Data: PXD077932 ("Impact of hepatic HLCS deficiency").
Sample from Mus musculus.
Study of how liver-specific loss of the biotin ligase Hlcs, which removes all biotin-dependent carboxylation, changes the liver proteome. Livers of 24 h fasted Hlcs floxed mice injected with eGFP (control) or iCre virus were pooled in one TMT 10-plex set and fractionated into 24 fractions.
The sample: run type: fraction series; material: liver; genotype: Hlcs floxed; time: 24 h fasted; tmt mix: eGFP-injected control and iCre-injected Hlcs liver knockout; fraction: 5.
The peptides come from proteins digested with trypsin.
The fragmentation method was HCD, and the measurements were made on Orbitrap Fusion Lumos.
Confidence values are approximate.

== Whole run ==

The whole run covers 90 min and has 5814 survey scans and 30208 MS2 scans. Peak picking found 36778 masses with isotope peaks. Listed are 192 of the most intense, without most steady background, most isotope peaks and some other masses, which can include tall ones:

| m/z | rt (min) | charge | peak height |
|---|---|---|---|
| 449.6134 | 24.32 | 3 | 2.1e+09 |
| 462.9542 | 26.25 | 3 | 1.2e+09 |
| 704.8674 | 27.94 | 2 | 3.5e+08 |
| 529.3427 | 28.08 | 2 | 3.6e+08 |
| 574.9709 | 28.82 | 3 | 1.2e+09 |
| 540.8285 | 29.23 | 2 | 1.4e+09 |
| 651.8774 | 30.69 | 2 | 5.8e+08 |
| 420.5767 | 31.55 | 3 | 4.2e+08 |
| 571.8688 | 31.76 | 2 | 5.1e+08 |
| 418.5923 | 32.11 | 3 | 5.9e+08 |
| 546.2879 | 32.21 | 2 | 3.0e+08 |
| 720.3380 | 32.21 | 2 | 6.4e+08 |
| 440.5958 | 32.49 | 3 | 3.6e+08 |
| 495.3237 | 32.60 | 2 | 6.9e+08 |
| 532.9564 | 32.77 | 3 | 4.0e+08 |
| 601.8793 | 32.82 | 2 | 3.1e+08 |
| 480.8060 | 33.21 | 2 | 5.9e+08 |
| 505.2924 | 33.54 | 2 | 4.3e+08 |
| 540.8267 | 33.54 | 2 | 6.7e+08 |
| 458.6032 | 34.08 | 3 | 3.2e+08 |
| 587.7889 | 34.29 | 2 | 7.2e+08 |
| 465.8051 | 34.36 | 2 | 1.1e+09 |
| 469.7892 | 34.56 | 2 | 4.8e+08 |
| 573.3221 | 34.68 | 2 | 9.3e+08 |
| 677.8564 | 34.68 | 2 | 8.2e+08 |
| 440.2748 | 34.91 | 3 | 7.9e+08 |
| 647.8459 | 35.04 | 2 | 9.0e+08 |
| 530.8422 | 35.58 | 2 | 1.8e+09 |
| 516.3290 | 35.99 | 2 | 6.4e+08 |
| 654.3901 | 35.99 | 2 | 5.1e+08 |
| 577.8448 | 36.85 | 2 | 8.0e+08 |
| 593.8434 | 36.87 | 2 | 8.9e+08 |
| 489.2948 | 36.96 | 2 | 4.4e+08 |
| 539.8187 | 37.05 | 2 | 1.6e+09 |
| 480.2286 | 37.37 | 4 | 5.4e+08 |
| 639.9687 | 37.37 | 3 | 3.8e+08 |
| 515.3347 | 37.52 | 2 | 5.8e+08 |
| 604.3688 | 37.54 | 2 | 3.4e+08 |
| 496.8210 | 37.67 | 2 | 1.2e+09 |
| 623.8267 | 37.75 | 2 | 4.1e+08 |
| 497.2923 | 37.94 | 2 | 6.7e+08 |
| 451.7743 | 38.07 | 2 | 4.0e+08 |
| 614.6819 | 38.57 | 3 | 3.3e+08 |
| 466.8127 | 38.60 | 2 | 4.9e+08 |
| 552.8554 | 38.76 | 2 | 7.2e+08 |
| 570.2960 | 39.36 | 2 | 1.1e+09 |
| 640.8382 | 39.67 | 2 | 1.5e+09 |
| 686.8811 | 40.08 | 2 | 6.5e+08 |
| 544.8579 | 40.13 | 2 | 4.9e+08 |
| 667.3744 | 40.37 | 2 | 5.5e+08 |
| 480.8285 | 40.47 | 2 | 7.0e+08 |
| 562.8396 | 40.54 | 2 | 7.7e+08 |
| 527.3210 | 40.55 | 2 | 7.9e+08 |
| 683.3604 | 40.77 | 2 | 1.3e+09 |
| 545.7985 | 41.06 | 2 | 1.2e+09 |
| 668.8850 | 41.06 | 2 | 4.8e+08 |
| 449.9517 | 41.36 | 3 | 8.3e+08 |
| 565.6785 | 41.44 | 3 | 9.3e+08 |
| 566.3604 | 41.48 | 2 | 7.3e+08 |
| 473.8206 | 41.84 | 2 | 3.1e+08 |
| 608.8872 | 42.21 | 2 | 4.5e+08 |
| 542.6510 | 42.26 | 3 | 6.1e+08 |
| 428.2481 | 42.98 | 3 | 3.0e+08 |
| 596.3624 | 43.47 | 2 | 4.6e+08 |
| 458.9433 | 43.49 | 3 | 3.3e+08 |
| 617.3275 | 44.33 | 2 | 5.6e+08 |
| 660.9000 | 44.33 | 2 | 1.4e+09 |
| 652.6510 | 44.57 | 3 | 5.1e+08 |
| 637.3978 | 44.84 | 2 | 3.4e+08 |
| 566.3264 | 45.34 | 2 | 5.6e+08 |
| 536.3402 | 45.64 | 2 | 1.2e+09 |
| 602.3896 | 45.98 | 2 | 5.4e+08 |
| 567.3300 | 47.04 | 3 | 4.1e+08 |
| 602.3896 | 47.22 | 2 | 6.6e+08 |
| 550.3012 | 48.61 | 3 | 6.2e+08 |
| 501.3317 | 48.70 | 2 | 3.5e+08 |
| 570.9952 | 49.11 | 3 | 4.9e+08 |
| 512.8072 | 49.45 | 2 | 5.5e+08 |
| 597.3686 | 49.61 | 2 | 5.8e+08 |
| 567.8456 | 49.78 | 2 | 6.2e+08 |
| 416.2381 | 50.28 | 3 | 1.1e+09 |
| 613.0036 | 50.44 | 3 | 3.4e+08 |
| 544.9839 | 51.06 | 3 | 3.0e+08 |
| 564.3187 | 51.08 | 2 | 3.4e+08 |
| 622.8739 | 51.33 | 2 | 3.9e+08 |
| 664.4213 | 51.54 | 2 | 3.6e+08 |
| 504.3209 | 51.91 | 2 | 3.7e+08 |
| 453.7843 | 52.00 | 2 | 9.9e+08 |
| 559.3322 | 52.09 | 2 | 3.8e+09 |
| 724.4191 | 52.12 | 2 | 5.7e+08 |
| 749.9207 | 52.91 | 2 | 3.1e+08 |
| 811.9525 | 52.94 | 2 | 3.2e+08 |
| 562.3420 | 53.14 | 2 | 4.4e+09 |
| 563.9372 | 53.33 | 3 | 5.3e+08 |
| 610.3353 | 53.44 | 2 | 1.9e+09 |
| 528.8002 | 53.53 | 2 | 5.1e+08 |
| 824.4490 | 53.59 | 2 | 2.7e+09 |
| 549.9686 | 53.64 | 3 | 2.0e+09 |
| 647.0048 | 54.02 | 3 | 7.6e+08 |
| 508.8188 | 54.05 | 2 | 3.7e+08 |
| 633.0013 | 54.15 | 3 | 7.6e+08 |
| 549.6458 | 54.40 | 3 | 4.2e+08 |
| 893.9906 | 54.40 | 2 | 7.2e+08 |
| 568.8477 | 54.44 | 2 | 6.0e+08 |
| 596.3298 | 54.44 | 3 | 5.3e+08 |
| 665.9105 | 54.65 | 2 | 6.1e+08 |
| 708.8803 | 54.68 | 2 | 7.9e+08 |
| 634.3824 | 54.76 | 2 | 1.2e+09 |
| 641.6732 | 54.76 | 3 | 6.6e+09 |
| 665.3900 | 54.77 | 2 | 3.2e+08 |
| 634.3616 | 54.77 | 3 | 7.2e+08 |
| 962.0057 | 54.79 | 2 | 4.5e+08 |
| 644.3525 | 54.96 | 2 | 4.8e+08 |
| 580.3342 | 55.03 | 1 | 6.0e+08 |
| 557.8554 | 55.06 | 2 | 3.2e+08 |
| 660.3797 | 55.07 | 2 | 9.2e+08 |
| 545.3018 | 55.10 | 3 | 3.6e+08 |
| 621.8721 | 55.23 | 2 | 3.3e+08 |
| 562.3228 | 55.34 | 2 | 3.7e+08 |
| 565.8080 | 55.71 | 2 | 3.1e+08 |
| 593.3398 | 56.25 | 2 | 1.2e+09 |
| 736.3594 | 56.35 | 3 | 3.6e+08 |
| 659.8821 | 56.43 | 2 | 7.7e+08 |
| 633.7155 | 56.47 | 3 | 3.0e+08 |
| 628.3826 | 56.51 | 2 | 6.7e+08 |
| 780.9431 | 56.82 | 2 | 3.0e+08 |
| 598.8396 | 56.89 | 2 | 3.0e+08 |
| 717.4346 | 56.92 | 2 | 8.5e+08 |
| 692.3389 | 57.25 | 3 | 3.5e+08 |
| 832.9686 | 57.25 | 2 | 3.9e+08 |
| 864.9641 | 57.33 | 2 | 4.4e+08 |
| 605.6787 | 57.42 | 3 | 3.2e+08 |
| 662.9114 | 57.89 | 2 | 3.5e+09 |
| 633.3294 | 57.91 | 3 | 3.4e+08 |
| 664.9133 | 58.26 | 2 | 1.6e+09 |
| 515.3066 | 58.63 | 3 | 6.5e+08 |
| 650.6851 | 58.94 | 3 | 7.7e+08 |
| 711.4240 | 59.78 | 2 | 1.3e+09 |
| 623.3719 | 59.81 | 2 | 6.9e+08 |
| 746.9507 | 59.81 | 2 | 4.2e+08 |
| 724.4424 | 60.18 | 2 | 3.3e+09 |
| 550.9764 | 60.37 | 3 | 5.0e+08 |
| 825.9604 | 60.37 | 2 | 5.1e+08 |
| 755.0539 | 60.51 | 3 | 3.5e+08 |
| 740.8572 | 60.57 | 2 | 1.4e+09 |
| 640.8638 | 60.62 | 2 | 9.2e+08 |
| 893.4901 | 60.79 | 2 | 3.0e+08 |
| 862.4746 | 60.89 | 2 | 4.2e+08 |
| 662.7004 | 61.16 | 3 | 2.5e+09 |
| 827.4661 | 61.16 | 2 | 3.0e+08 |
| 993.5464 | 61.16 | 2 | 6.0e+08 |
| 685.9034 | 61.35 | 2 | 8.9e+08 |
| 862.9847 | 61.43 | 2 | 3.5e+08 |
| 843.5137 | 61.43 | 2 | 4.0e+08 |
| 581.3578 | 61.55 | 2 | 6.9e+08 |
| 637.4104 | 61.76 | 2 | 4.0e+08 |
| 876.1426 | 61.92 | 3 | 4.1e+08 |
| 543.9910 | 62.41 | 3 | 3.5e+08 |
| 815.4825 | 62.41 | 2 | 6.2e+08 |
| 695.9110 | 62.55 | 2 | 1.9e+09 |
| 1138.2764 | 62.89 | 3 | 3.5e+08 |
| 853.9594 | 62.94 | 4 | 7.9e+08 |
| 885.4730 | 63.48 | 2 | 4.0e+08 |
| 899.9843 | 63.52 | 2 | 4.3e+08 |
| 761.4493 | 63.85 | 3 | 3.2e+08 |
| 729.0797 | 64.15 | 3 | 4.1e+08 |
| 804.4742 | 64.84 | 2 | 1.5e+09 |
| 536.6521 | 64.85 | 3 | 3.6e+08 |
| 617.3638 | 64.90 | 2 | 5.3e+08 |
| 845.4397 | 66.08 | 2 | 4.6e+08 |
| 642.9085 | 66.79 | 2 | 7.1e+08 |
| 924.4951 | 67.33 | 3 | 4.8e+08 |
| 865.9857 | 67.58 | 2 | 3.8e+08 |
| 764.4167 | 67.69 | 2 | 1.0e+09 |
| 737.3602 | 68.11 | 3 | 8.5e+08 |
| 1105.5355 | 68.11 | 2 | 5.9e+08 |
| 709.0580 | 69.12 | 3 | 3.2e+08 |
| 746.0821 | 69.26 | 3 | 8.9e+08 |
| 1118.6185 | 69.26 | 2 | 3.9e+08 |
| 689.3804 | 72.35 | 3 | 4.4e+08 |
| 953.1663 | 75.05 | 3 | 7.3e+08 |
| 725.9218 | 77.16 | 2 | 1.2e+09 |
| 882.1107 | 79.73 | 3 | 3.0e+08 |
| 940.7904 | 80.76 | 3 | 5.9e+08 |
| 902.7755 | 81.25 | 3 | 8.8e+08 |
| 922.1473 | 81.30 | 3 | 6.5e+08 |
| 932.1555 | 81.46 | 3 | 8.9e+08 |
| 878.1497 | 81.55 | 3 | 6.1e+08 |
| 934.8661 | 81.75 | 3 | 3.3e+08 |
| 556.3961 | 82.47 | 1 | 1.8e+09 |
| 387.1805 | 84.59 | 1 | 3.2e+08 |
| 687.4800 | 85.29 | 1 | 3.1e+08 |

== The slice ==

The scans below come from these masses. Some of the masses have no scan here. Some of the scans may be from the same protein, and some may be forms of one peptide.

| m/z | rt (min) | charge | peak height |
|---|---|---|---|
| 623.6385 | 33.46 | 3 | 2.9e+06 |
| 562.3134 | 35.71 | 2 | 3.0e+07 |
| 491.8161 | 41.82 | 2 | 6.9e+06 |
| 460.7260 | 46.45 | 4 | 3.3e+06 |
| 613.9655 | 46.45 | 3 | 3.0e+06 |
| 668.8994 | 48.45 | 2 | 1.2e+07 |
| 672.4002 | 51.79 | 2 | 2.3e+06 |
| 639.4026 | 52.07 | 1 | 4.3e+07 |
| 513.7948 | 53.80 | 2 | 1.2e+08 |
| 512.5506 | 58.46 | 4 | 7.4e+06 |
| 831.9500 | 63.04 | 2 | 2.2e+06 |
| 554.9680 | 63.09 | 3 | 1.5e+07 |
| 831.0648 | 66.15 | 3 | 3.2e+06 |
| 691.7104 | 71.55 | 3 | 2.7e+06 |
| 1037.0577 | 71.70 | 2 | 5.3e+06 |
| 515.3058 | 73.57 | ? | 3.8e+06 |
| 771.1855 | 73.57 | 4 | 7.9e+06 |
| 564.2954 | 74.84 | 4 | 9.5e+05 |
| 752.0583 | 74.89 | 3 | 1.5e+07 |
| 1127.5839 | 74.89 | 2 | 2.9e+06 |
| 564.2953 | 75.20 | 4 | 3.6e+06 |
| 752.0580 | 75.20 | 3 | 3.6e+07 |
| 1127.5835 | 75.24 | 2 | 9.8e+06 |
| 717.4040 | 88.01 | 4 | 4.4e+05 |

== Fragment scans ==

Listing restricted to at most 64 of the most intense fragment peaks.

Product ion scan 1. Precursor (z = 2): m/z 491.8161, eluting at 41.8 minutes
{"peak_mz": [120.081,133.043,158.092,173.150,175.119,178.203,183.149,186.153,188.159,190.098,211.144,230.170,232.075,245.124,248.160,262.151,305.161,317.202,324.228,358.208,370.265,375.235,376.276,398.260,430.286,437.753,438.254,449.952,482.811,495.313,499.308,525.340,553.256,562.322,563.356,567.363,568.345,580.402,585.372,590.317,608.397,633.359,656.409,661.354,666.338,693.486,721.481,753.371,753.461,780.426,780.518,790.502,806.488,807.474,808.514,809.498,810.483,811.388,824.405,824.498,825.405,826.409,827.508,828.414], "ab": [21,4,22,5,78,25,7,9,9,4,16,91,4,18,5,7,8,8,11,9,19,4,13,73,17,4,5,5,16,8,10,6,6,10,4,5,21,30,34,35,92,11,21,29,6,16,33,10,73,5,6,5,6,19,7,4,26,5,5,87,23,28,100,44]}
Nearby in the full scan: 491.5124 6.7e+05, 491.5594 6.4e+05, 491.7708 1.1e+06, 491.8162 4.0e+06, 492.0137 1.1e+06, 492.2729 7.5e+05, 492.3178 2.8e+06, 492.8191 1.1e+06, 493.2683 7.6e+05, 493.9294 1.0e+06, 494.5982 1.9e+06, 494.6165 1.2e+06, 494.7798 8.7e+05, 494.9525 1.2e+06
Assignments: y1 = 175.119, y2 = 262.151, y3 = 375.235, y5 = 585.372, y6 = 656.409, b2 = 398.260, b3 = 495.313, b4 = 608.397, b5 = 721.481, b6 = 808.514, y1-NH3 = 158.092, y2-NH3 = 245.124, y3-NH3 = 358.208, y5-H2O = 567.363, y5-NH3 = 568.345, b6-H2O = 790.502, a2 = 370.265, a4 = 580.402, a5 = 693.486, a6 = 780.518, parent-H2O++ = 482.811, int. PLL = 324.228, whole tag = 230.170
Matches: {"(tmt)-PAPLLSR": 0.99}
Source protein: Alpha-methylacyl-CoA racemase (Amacr, O09174) (or a close relative)

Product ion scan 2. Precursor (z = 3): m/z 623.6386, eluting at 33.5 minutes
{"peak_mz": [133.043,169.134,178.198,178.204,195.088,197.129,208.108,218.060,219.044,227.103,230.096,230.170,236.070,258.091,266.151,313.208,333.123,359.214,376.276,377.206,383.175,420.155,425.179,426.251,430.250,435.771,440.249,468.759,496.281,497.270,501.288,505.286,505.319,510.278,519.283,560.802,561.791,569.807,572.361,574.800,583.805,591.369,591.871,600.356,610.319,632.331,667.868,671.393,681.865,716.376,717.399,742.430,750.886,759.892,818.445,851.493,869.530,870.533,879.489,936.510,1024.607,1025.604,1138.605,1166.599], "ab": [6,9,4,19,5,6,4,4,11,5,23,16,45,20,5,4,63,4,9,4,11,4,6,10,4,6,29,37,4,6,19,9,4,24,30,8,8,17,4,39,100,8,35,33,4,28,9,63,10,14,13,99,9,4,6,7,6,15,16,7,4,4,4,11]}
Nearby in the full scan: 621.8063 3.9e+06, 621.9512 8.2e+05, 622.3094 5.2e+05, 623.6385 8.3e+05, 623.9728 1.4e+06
Assignments: y2 = 236.070, y3 = 333.123, y4 = 420.155, b1 = 359.214, b2 = 430.250, b3 = 501.288, b4 = 600.356, b5 = 671.393, b6 = 742.430, b7 = 879.489, b7++ = 440.249, b8 = 936.510, b8++ = 468.759, b9++ = 519.283, b10 = 1166.599, b10++ = 583.805, b11++ = 632.331, b12++ = 681.865, y2-H2O = 218.060, b9-H2O++ = 510.278, b10-H2O++ = 574.800, b13-H2O++ = 716.376, b14-H2O++ = 759.892, a4 = 572.361, a7 = 851.493, a10 = 1138.605, int. PV-CO = 169.134, int. HG = 195.088, int. PV = 197.129, int. EP = 227.103, int. PC(cam)-CO = 230.096, int. PC(cam) = 258.091, int. HGTE = 425.179, immonium C(cam) = 133.043, whole tag = 230.170
Matches: {"(tmt)-EAAVAAHGTEPVSSPC(cam)G": 0.99}
Source protein: Chloride channel CLIC-like protein 1 (Clcc1, Q99LI2)

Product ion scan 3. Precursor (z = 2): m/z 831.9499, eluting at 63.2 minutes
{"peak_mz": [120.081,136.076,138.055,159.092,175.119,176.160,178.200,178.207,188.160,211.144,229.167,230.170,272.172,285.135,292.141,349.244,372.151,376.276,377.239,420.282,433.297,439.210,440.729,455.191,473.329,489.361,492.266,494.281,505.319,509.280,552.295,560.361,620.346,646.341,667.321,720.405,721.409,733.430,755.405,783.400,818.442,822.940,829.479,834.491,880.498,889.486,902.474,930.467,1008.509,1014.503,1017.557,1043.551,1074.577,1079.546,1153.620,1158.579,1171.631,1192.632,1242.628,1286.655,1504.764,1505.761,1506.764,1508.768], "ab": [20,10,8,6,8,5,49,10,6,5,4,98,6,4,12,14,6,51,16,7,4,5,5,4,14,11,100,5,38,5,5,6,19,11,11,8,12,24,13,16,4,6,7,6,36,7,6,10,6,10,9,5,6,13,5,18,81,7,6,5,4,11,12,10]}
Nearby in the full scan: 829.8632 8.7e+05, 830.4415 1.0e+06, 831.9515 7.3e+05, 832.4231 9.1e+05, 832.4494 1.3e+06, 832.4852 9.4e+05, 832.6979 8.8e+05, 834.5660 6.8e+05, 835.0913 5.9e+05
Assignments: y1 = 376.276, y2 = 505.319, y3 = 620.346, y4 = 733.430, y5 = 880.498, y6 = 1017.557, y6++ = 509.280, y7 = 1074.577, y8 = 1171.631, y9 = 1286.655, b1 = 377.239, b2 = 492.266, b4 = 646.341, b5 = 783.400, b6 = 930.467, b7 = 1043.551, b8 = 1158.579, y8-H2O = 1153.620, a1 = 349.244, a5 = 755.405, a6 = 902.474, parent-H2O++ = 822.940, int. HF = 285.135, int. PGH = 292.141, int. PGHF = 439.210, int. PGHFL = 552.295, int. PGHFLD = 667.321, immonium F = 120.081, whole tag = 230.170
Matches: {"(tmt)-FDPGHFLDEK(tmt)": 0.99}
Source protein: Cytochrome P450 2C70 (Cyp2c70, Q91W64)

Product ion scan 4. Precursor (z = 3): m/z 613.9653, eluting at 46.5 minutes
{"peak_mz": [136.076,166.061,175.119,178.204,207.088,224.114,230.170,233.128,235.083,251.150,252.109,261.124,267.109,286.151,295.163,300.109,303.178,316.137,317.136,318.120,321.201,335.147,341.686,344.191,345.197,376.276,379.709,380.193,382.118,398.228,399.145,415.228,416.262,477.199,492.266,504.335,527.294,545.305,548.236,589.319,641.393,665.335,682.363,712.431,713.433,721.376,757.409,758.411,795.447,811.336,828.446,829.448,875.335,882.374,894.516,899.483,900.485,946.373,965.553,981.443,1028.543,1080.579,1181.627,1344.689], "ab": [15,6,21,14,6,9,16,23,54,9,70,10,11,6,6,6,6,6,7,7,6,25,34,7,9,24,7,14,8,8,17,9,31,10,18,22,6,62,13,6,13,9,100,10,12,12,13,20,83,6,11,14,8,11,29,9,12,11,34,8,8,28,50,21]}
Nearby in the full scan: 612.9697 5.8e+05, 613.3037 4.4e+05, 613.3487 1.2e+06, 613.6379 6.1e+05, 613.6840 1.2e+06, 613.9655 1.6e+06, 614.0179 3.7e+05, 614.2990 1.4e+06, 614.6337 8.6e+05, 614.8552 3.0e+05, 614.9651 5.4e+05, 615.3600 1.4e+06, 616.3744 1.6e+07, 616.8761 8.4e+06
Assignments: y1 = 175.119, y2 = 303.178, y3 = 416.262, y4 = 545.305, y5 = 682.363, y5++ = 341.686, y6 = 795.447, y6++ = 398.228, y7 = 894.516, y8 = 965.553, y9 = 1080.579, y10 = 1181.627, y11 = 1344.689, y12++ = 721.376, b2 = 252.109, b3 = 399.145, b7 = 875.335, b8 = 946.373, y2-NH3 = 286.151, y4-H2O = 527.294, y5-NH3 = 665.335, b2-NH3 = 235.083, b3-CH4SO = 335.147, b3-NH3 = 382.118, b7-CH4SO = 811.336, b8-CH4SO = 882.374, b9-CH4SO = 981.443, a2 = 224.114, int. PY-CO = 233.128, int. LH = 251.150, int. PY = 261.124, int. HE = 267.109, int. LHE = 380.193, int. PYTD = 477.199, int. PYTDA = 548.236, immonium Y = 136.076
Matches: {"NHM(ox)PYTDAVLHEIQR": 0.99}
Source protein: Cytochrome P450 2C70 (Cyp2c70, Q91W64)

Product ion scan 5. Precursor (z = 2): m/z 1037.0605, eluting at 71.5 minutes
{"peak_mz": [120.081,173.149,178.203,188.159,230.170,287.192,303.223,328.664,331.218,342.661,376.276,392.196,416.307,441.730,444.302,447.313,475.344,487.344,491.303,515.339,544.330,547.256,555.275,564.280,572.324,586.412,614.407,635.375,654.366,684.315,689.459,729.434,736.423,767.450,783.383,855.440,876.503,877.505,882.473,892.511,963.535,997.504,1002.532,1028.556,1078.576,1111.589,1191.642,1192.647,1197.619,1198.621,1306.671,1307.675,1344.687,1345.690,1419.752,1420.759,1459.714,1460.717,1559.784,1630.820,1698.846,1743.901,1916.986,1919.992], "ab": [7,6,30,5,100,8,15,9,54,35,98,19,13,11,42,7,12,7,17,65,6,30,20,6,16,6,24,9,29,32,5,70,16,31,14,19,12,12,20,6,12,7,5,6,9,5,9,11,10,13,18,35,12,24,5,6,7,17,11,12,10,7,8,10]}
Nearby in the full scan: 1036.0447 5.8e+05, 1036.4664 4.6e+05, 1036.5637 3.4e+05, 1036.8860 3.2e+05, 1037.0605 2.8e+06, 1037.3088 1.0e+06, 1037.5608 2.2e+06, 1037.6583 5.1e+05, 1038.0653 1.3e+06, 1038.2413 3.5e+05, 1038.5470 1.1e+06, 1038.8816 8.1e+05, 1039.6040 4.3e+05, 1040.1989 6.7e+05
Assignments: y1 = 376.276, y2 = 491.303, y3 = 654.366, y4 = 767.450, y5 = 882.473, y6 = 997.504, y8 = 1197.619, y9 = 1344.687, y10 = 1459.714, b1 = 331.218, b2 = 444.302, b3 = 515.339, b4 = 614.407, b5 = 729.434, b6 = 876.503, b7 = 963.535, b9 = 1191.642, b10 = 1306.671, b11 = 1419.752, a1 = 303.223, a2 = 416.307, a3 = 487.344, a4 = 586.412, parent-NH3++ = 1028.556, immonium F = 120.081, whole tag = 230.170, b6 13C = 877.505, b9 13C = 1192.647, y8 13C = 1198.621, b11 13C = 1420.759
Matches: {"(tmt)-TIAVDFSLDDIYDK(tmt)": 0.99}
Source protein: Very-long-chain 3-oxoacyl-CoA reductase (Hsd17b12, O70503)

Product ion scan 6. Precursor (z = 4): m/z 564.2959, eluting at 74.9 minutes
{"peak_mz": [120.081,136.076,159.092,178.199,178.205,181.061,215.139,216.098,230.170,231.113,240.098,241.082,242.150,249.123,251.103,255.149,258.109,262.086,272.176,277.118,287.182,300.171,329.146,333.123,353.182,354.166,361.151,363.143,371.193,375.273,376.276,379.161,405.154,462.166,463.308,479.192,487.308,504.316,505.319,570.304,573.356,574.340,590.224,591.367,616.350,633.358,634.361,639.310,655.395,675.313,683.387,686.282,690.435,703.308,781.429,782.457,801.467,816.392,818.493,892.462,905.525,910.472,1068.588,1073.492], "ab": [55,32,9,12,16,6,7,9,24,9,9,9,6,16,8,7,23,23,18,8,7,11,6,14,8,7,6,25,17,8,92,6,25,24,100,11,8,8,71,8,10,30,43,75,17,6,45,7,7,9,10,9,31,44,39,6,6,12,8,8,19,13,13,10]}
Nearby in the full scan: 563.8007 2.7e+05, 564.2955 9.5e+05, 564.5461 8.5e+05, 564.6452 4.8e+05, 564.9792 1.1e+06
Assignments: y1 = 376.276, y2 = 463.308, y3 = 591.367, y4 = 690.435, y5 = 818.493, y6 = 905.525, y7 = 1068.588, b2 = 262.086, b3 = 333.123, b4 = 462.166, b5 = 590.224, b6 = 703.308, b7 = 816.392, b9 = 1073.492, y3-H2O = 573.356, y3-NH3 = 574.340, y3-H2O++ = 287.182, y5-NH3 = 801.467, b6-CH4SO = 639.310, b6-NH3 = 686.282, a6 = 675.313, int. SQ = 216.098, int. EQ-H2O = 240.098, int. QI = 242.150, int. YS = 251.103, int. EQ = 258.109, int. AEQ = 329.146, int. EQI-H2O = 353.182, int. YSQ-H2O = 361.151, int. EQI = 371.193, int. YSQ = 379.161, immonium Y = 136.076, whole tag = 230.170
Matches: {"NM(ox)AEQIIQEIYSQVQSK(tmt)": 0.99}
Source protein: Transketolase (Tkt, P40142)

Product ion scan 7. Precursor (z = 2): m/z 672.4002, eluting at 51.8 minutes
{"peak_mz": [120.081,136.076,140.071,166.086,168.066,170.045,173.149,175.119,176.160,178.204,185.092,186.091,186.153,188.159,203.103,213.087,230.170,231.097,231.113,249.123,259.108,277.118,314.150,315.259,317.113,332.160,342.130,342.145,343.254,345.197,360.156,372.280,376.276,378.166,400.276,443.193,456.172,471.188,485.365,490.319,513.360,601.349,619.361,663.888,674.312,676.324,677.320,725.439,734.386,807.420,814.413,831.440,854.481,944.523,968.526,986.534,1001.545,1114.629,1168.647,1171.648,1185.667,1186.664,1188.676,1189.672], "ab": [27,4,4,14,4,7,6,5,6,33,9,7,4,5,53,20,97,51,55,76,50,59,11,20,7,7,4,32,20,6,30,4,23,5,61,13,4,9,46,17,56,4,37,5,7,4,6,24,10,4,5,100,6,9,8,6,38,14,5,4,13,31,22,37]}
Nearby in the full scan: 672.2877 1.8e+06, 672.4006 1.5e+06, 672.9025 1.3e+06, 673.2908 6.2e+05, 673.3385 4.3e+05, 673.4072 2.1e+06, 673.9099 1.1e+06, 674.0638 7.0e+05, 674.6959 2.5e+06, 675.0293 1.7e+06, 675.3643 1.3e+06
Assignments: y1 = 376.276, y2 = 490.319, y3 = 619.361, y4 = 734.386, y5 = 831.440, y6 = 944.523, y7 = 1001.545, b1 = 343.254, b2 = 400.276, b3 = 513.360, b5 = 725.439, b6 = 854.481, b7 = 968.526, y3-H2O = 601.349, y5-NH3 = 814.413, a1 = 315.259, a2 = 372.280, a3 = 485.365, parent-NH3++ = 663.888, int. PDE = 342.130, int. PDEN = 456.172, whole tag = 230.170
Matches: {"(tmt)-LGLPDENK(tmt)": 0.99}
Source protein: Chloride channel CLIC-like protein 1 (Clcc1, Q99LI2)

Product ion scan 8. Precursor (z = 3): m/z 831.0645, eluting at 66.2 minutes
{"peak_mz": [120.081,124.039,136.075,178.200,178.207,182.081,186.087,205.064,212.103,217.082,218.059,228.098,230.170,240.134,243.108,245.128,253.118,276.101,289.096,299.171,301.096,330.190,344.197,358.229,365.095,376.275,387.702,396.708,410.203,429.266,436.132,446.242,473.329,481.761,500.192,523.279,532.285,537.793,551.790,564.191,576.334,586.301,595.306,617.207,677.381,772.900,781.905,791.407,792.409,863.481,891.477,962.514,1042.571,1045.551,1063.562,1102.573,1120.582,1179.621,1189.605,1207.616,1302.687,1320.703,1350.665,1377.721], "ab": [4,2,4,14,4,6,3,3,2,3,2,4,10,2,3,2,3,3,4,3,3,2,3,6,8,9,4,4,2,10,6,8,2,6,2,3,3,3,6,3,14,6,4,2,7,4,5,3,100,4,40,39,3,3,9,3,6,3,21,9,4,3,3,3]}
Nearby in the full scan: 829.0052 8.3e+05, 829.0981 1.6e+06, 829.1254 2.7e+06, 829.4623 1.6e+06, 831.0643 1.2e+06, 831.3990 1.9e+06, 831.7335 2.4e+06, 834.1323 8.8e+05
Assignments: y1 = 182.081, y2 = 253.118, y5 = 617.207, b1 = 358.229, b2 = 429.266, b3 = 576.334, b4 = 677.381, b5 = 792.409, b6 = 891.477, b7 = 962.514, b8 = 1063.562, b9 = 1120.582, b10 = 1207.616, b11 = 1320.703, b12 = 1377.721, b8-H2O = 1045.551, b9-H2O = 1102.573, b10-H2O = 1189.605, b11-H2O = 1302.687, a6 = 863.481, a10 = 1179.621, int. GQ = 186.087, int. GM(ox) = 205.064, int. TD = 217.082, int. C(cam)G = 218.059, int. GQG = 243.108, int. GM(ox)A = 276.101, int. AC(cam)G = 289.096, int. LGQ = 299.171, int. C(cam)GM(ox) = 365.095, int. AC(cam)GM(ox) = 436.132, immonium F = 120.081, immonium Y = 136.075, whole tag = 230.170
Matches: {"(tmt)-QAFTDVATGSLGQGLGAAC(cam)GM(ox)AY": 0.99}
Source protein: Transketolase (Tkt, P40142)

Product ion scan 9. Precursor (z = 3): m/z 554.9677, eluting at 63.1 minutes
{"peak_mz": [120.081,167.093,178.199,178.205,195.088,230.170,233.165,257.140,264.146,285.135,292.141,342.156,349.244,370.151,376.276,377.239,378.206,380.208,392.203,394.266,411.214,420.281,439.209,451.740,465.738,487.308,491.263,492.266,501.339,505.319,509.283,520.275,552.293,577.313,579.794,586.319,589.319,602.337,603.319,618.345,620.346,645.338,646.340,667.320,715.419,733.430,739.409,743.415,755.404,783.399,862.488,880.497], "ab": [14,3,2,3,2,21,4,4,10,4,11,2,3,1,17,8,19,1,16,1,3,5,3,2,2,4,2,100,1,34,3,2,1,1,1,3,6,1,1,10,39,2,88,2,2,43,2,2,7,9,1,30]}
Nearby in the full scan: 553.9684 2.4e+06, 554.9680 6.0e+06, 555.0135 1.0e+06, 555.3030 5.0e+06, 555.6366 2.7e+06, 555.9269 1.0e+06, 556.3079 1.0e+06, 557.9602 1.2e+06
Same neutral mass as scan 3, at another charge and at about the same time. Recurring here: that scan's b4, b5, y1, y2, y3, y4, y5 and y6++.
Assignments: y1 = 376.276, y2 = 505.319, y3 = 620.346, y4 = 733.430, y5 = 880.497, y6++ = 509.283, y8++ = 586.319, b1 = 377.239, b2 = 492.266, b3 = 589.319, b4 = 646.340, b5 = 783.399, b5++ = 392.203, b6++ = 465.738, b8++ = 579.794, y2-H2O = 487.308, y3-H2O = 602.337, y3-NH3 = 603.319, y4-H2O = 715.419, y5-H2O = 862.488, y8-H2O++ = 577.313, a1 = 349.244, a4 = 618.345, a5 = 755.404, int. GH-CO = 167.093, int. GH = 195.088, int. HF-CO = 257.140, int. HF = 285.135, int. PGH = 292.141, int. GHF = 342.156, int. PGHF = 439.209, int. PGHFL = 552.293, int. PGHFLD = 667.320, immonium F = 120.081, whole tag = 230.170
Matches: {"(tmt)-FDPGHFLDEK(tmt)": 0.99}
Source protein: Cytochrome P450 2C70 (Cyp2c70, Q91W64)

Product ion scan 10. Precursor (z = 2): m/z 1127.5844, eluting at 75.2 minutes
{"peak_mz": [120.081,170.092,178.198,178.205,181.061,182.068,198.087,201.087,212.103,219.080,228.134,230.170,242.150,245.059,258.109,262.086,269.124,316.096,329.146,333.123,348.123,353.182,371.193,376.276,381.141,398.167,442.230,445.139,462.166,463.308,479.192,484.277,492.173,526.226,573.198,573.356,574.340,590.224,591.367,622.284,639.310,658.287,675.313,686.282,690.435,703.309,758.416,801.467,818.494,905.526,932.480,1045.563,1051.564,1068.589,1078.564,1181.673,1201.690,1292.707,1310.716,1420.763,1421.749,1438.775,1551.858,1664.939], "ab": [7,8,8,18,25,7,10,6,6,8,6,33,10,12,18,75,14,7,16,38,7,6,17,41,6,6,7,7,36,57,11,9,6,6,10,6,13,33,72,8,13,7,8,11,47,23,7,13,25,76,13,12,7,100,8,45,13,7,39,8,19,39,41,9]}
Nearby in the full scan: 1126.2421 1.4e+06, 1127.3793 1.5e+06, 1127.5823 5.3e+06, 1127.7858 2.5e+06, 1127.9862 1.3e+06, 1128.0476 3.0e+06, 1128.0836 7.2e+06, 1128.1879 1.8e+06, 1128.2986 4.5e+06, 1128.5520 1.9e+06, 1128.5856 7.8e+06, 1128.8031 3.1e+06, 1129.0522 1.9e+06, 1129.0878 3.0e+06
Same neutral mass as scan 6, in a different charge state and at about the same time. Shared peaks include scan 6's b6, y1, y2, y3, y4, y5, y6 and y7.
Assignments: y1 = 376.276, y2 = 463.308, y3 = 591.367, y4 = 690.435, y5 = 818.494, y6 = 905.526, y7 = 1068.589, y8 = 1181.673, y9 = 1310.716, y10 = 1438.775, y11 = 1551.858, y12 = 1664.939, b2 = 262.086, b3 = 333.123, b4 = 462.166, b5 = 590.224, b6 = 703.309, y3-H2O = 573.356, y3-NH3 = 574.340, y5-NH3 = 801.467, y7-NH3 = 1051.564, y9-H2O = 1292.707, y10-H2O = 1420.763, y10-NH3 = 1421.749, b2-CH4SO = 198.087, b2-NH3 = 245.059, b3-CH4SO = 269.124, b3-NH3 = 316.096, b4-CH4SO = 398.167, b4-NH3 = 445.139, b5-CH4SO = 526.226, b5-NH3 = 573.198, b6-CH4SO = 639.310, b6-NH3 = 686.282, a6 = 675.313, int. AE = 201.087, int. M(ox)A = 219.080, int. QV = 228.134, int. QI = 242.150, int. EQ = 258.109, int. AEQ = 329.146, int. M(ox)AE = 348.123, int. EQI-H2O = 353.182, int. EQI = 371.193, int. AEQI = 442.230, int. EQII = 484.277, whole tag = 230.170
Matches: {"NM(ox)AEQIIQEIYSQVQSK(tmt)": 0.99}
Source protein: Transketolase (Tkt, P40142)

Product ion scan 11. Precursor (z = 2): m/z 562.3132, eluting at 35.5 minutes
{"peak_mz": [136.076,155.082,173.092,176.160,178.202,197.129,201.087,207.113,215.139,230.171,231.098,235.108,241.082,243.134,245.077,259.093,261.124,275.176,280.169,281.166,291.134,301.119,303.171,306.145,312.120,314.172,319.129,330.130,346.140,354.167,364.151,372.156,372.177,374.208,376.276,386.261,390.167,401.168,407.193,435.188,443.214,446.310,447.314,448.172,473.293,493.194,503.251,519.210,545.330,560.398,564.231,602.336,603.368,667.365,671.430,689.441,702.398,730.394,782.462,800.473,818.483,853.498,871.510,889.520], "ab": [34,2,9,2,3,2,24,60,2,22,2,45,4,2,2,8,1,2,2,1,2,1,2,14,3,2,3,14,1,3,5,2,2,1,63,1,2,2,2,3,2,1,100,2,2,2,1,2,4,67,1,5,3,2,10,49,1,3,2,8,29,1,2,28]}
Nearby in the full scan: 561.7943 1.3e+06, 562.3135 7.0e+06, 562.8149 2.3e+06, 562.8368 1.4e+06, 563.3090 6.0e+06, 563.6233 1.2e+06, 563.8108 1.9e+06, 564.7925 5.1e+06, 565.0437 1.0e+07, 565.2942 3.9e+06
Assignments: y1 = 376.276, y2 = 447.314, y3 = 560.398, y4 = 689.441, y5 = 818.483, y6 = 889.520, b2 = 235.108, b3 = 306.145, b4 = 435.188, b5 = 564.231, y4-H2O = 671.430, y5-H2O = 800.473, y6-H2O = 871.510, a2 = 207.113, a4 = 407.193, int. AE-CO = 173.092, int. AE = 201.087, int. EL-CO = 215.139, int. EE-CO = 231.098, int. EE-H2O = 241.082, int. EL = 243.134, int. EE = 259.093, int. AEE-H2O = 312.120, int. ELA = 314.172, int. AEE = 330.130, int. YAE-H2O = 346.140, int. EEL-H2O = 354.167, int. YAE = 364.151, int. EEL = 372.177, int. AEEL = 443.214, int. YAEE = 493.194, immonium Y = 136.076, whole tag = 230.171
Matches: {"AYAEELAK(tmt)": 0.99}
Source protein: Very-long-chain 3-oxoacyl-CoA reductase (Hsd17b12, O70503)

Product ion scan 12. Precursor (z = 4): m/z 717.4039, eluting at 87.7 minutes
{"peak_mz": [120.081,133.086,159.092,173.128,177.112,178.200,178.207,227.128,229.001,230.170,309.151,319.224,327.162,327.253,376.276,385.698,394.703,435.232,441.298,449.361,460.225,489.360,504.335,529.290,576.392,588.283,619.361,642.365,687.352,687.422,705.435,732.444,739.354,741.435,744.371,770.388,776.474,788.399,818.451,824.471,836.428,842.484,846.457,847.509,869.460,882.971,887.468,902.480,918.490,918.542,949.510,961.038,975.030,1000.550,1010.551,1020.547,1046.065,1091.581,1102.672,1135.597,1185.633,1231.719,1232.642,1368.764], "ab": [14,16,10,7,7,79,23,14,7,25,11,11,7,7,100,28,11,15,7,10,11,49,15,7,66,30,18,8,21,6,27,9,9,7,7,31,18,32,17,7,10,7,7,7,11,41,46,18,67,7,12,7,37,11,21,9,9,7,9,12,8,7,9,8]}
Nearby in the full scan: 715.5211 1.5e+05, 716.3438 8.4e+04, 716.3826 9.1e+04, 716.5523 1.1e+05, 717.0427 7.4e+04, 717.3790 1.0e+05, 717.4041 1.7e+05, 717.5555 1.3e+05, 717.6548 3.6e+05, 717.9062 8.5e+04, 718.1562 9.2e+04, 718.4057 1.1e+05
Assignments: y1 = 376.276, y2 = 489.360, y3 = 576.392, y4 = 705.435, y5 = 776.474, y6 = 847.509, y7 = 918.542, y9 = 1102.672, y10 = 1231.719, y11 = 1368.764, y12++ = 741.435, b2 = 460.225, b3 = 588.283, b4 = 687.352, b5 = 788.399, b6 = 887.468, b7 = 1000.550, b10 = 1185.633, b14++ = 818.451, b15++ = 882.971, b16++ = 918.490, b17++ = 975.030, b18++ = 1010.551, b19++ = 1046.065, y4-H2O = 687.422, b5-H2O = 770.388, b6-H2O = 869.460, whole tag = 230.170
Matches: {"(tmt)-DDQVTVIGAGVTLHEALAAAESLK(tmt)": 0.99}
Source protein: Transketolase (Tkt, P40142)

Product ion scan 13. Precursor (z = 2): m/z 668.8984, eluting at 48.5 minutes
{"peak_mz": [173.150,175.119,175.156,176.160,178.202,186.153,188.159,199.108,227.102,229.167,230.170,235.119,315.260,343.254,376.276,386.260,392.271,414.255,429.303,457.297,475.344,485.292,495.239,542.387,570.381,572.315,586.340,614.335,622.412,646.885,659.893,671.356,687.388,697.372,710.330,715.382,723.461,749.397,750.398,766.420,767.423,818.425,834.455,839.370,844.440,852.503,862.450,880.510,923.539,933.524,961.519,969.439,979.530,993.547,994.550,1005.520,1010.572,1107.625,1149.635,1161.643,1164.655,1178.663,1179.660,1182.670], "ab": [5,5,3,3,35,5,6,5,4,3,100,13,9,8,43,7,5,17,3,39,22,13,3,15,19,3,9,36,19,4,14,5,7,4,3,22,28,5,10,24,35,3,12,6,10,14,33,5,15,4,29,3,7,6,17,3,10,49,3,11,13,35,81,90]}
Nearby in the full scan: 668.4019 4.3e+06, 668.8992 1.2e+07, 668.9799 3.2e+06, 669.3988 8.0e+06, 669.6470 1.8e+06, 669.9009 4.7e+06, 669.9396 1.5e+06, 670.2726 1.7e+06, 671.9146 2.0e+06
Assignments: y1 = 376.276, y2 = 475.344, y3 = 622.412, y4 = 723.461, y5 = 852.503, y6 = 923.539, y7 = 1010.572, b2 = 414.255, b3 = 485.292, b4 = 614.335, b5 = 715.382, b6 = 862.450, b7 = 961.519, y7-NH3 = 993.547, b5-H2O = 697.372, b6-H2O = 844.440, a2 = 386.260, a3 = 457.297, a4 = 586.340, a5 = 687.388, a6 = 834.455, a7 = 933.524, parent-H2O++ = 659.893, whole tag = 230.170
Matches: {"(tmt)-PSAETFVK(tmt)": 0.99}
Source protein: Very-long-chain 3-oxoacyl-CoA reductase (Hsd17b12, O70503)

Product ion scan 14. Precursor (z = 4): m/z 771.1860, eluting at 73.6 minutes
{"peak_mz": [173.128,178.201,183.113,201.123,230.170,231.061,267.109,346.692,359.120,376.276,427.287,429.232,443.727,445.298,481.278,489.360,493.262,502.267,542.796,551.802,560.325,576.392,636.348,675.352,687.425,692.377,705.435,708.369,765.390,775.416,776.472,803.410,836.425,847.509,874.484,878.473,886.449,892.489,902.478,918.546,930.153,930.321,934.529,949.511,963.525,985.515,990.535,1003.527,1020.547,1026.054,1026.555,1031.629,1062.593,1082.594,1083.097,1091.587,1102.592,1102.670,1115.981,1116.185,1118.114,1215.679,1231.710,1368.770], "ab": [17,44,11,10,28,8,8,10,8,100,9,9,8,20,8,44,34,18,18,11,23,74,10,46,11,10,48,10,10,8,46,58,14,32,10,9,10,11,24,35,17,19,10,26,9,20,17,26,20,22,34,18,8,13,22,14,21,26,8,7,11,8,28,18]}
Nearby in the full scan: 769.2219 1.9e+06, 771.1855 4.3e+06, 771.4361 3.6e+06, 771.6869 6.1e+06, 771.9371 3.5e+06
Against scan 12, this peptide measures about 215.13 Da heavier. Shared peaks include scan 12's y3, y4, y5, y6, y7, y9, y10 and y11. Moved by the same mass: scan 12's b2 to 675.352 (b4 here), b3 to 803.410 (b5 here), b4 to 902.478 (b6 here), b5 to 1003.527 (b7 here), b6 to 1102.592 (b8 here).
Assignments: y1 = 376.276, y2 = 489.360, y3 = 576.392, y4 = 705.435, y5 = 776.472, y6 = 847.509, y7 = 918.546, y8 = 1031.629, y9 = 1102.670, y10 = 1231.710, y11 = 1368.770, b2 = 445.298, b3 = 560.325, b4 = 675.352, b5 = 803.410, b6 = 902.478, b7 = 1003.527, b7++ = 502.267, b8 = 1102.592, b8++ = 551.802, b9 = 1215.679, b17++ = 990.535, b18++ = 1026.054, b19++ = 1082.594, b20++ = 1118.114, y4-H2O = 687.425, b2-H2O = 427.287, b7-H2O = 985.515, b7-H2O++ = 493.262, b8-H2O++ = 542.796, a5 = 775.416, a6 = 874.484, int. VT-CO = 173.128, int. VT-H2O = 183.113, int. VT = 201.123, int. DD = 231.061, int. HE = 267.109, int. DDQ = 359.120, whole tag = 230.170, b18++ 13C = 1026.555, b19++ 13C = 1083.097
Matches: {"SK(tmt)DDQVTVIGAGVTLHEALAAAESLK(tmt)": 0.95}
Source protein: Transketolase (Tkt, P40142)

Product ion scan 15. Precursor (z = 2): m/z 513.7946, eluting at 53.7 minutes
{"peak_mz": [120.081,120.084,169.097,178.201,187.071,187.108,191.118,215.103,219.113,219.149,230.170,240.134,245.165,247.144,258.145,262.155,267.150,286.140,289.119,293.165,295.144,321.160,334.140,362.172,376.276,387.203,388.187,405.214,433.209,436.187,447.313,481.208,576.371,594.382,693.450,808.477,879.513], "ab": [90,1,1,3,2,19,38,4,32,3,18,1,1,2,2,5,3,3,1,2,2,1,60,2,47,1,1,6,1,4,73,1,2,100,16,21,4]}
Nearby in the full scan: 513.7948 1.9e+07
Assignments: y1 = 376.276, y2 = 447.313, y3 = 594.382, y4 = 693.450, y5 = 808.477, y6 = 879.513, b2 = 219.113, b3 = 334.140, b4 = 433.209, y3-H2O = 576.371, a2 = 191.118, a4 = 405.214, int. AD = 187.071, int. DV-CO = 187.108, int. DV = 215.103, int. VF-CO = 219.149, int. VF = 247.144, int. ADV = 286.140, int. DVF = 362.172, immonium F = 120.081, whole tag = 230.170
Matches: {"FADVFAK(tmt)": 0.99}
Source protein: Alpha-methylacyl-CoA racemase (Amacr, O09174)

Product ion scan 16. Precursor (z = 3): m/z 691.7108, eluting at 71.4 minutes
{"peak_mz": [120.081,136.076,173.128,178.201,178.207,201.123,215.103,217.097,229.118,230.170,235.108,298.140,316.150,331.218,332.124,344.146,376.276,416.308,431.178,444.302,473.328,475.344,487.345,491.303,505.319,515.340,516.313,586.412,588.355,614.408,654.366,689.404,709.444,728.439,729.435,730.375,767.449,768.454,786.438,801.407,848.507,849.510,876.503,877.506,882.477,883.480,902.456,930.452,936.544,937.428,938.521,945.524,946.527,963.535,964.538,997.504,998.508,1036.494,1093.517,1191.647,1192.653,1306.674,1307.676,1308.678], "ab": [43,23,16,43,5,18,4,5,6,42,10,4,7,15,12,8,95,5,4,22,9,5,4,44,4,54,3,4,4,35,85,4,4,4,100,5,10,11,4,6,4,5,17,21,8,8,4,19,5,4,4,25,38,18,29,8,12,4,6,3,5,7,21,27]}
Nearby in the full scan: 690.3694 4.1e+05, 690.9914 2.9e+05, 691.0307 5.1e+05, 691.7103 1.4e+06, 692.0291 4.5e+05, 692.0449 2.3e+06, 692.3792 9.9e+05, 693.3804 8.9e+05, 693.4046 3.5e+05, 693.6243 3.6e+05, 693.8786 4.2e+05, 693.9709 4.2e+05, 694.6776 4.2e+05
Same neutral mass as scan 5, in a different charge state and at about the same time. Recurring here: that scan's b9, b10, y1, y2, y3, y4, y5 and y6.
Assignments: y1 = 376.276, y2 = 491.303, y3 = 654.366, y4 = 767.449, y5 = 882.477, y6 = 997.504, b1 = 331.218, b2 = 444.302, b3 = 515.340, b4 = 614.408, b5 = 729.435, b6 = 876.503, b7 = 963.535, b9 = 1191.647, b10 = 1306.674, b7-H2O = 945.524, a2 = 416.308, a3 = 487.345, a4 = 586.412, a6 = 848.507, int. SL-CO = 173.128, int. SL = 201.123, int. VD = 215.103, int. FS-H2O = 217.097, int. LD = 229.118, int. FS = 235.108, int. SLD-H2O = 298.140, int. SLD = 316.150, int. LDD = 344.146, int. SLDD = 431.178, immonium F = 120.081, immonium Y = 136.076, whole tag = 230.170, y5 13C = 883.480, b9 13C = 1192.653
Matches: {"(tmt)-TIAVDFSLDDIYDK(tmt)": 0.99}
Source protein: Very-long-chain 3-oxoacyl-CoA reductase (Hsd17b12, O70503)

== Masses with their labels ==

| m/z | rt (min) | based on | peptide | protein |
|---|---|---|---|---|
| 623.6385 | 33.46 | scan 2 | (tmt)-EAAVAAHGTEPVSSPC(cam)G | Clcc1 |
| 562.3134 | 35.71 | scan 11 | AYAEELAK(tmt) | Hsd17b12 |
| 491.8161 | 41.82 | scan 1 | (tmt)-PAPLLSR | Amacr (or a close relative) |
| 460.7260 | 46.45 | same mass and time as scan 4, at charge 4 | NHM(ox)PYTDAVLHEIQR | Cyp2c70 |
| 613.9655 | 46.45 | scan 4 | NHM(ox)PYTDAVLHEIQR | Cyp2c70 |
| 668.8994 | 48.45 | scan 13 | (tmt)-PSAETFVK(tmt) | Hsd17b12 |
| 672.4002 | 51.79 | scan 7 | (tmt)-LGLPDENK(tmt) | Clcc1 |
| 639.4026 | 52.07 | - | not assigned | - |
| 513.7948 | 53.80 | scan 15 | FADVFAK(tmt) | Amacr |
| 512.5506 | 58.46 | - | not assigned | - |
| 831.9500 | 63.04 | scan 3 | (tmt)-FDPGHFLDEK(tmt) | Cyp2c70 |
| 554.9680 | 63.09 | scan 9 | (tmt)-FDPGHFLDEK(tmt) | Cyp2c70 |
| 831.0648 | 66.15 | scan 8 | (tmt)-QAFTDVATGSLGQGLGAAC(cam)GM(ox)AY | Tkt |
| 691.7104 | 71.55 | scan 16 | (tmt)-TIAVDFSLDDIYDK(tmt) | Hsd17b12 |
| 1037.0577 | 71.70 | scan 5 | (tmt)-TIAVDFSLDDIYDK(tmt) | Hsd17b12 |
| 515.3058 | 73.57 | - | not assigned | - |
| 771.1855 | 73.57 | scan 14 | SK(tmt)DDQVTVIGAGVTLHEALAAAESLK(tmt) | Tkt |
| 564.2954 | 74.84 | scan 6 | NM(ox)AEQIIQEIYSQVQSK(tmt) | Tkt |
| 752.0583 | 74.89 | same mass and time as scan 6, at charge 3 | NM(ox)AEQIIQEIYSQVQSK(tmt) | Tkt |
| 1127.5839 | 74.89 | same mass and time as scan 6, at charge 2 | NM(ox)AEQIIQEIYSQVQSK(tmt) | Tkt |
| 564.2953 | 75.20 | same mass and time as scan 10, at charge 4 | NM(ox)AEQIIQEIYSQVQSK(tmt) | Tkt |
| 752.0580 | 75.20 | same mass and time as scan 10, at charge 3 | NM(ox)AEQIIQEIYSQVQSK(tmt) | Tkt |
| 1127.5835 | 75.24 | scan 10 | NM(ox)AEQIIQEIYSQVQSK(tmt) | Tkt |
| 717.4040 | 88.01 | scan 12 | (tmt)-DDQVTVIGAGVTLHEALAAAESLK(tmt) | Tkt |

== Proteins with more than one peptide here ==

- Scans 1 and 15: 2 peptides of Alpha-methylacyl-CoA racemase (Amacr, O09174). These scans cover residues 270-276 and 326-332 of its 381 residues. 1 of the peptides could also come from a close relative.
- Scans 2 and 7: 2 peptides of Chloride channel CLIC-like protein 1 (Clcc1, Q99LI2). These scans cover residues 111-118 and 523-539 of its 539 residues.
- Scans 3, 4 and 9: 2 peptides of Cytochrome P450 2C70 (Cyp2c70, Q91W64). These scans cover residues 342-356 and 406-415 of its 489 residues.
- Scans 5, 11, 13 and 16: 3 peptides of Very-long-chain 3-oxoacyl-CoA reductase (Hsd17b12, O70503). These scans cover residues 65-72, 104-117 and 250-257 of its 312 residues.
- Scans 6, 8, 10, 12 and 14: 4 peptides of Transketolase (Tkt, P40142). These scans cover residues 115-137, 265-281 and 498-523 of its 623 residues.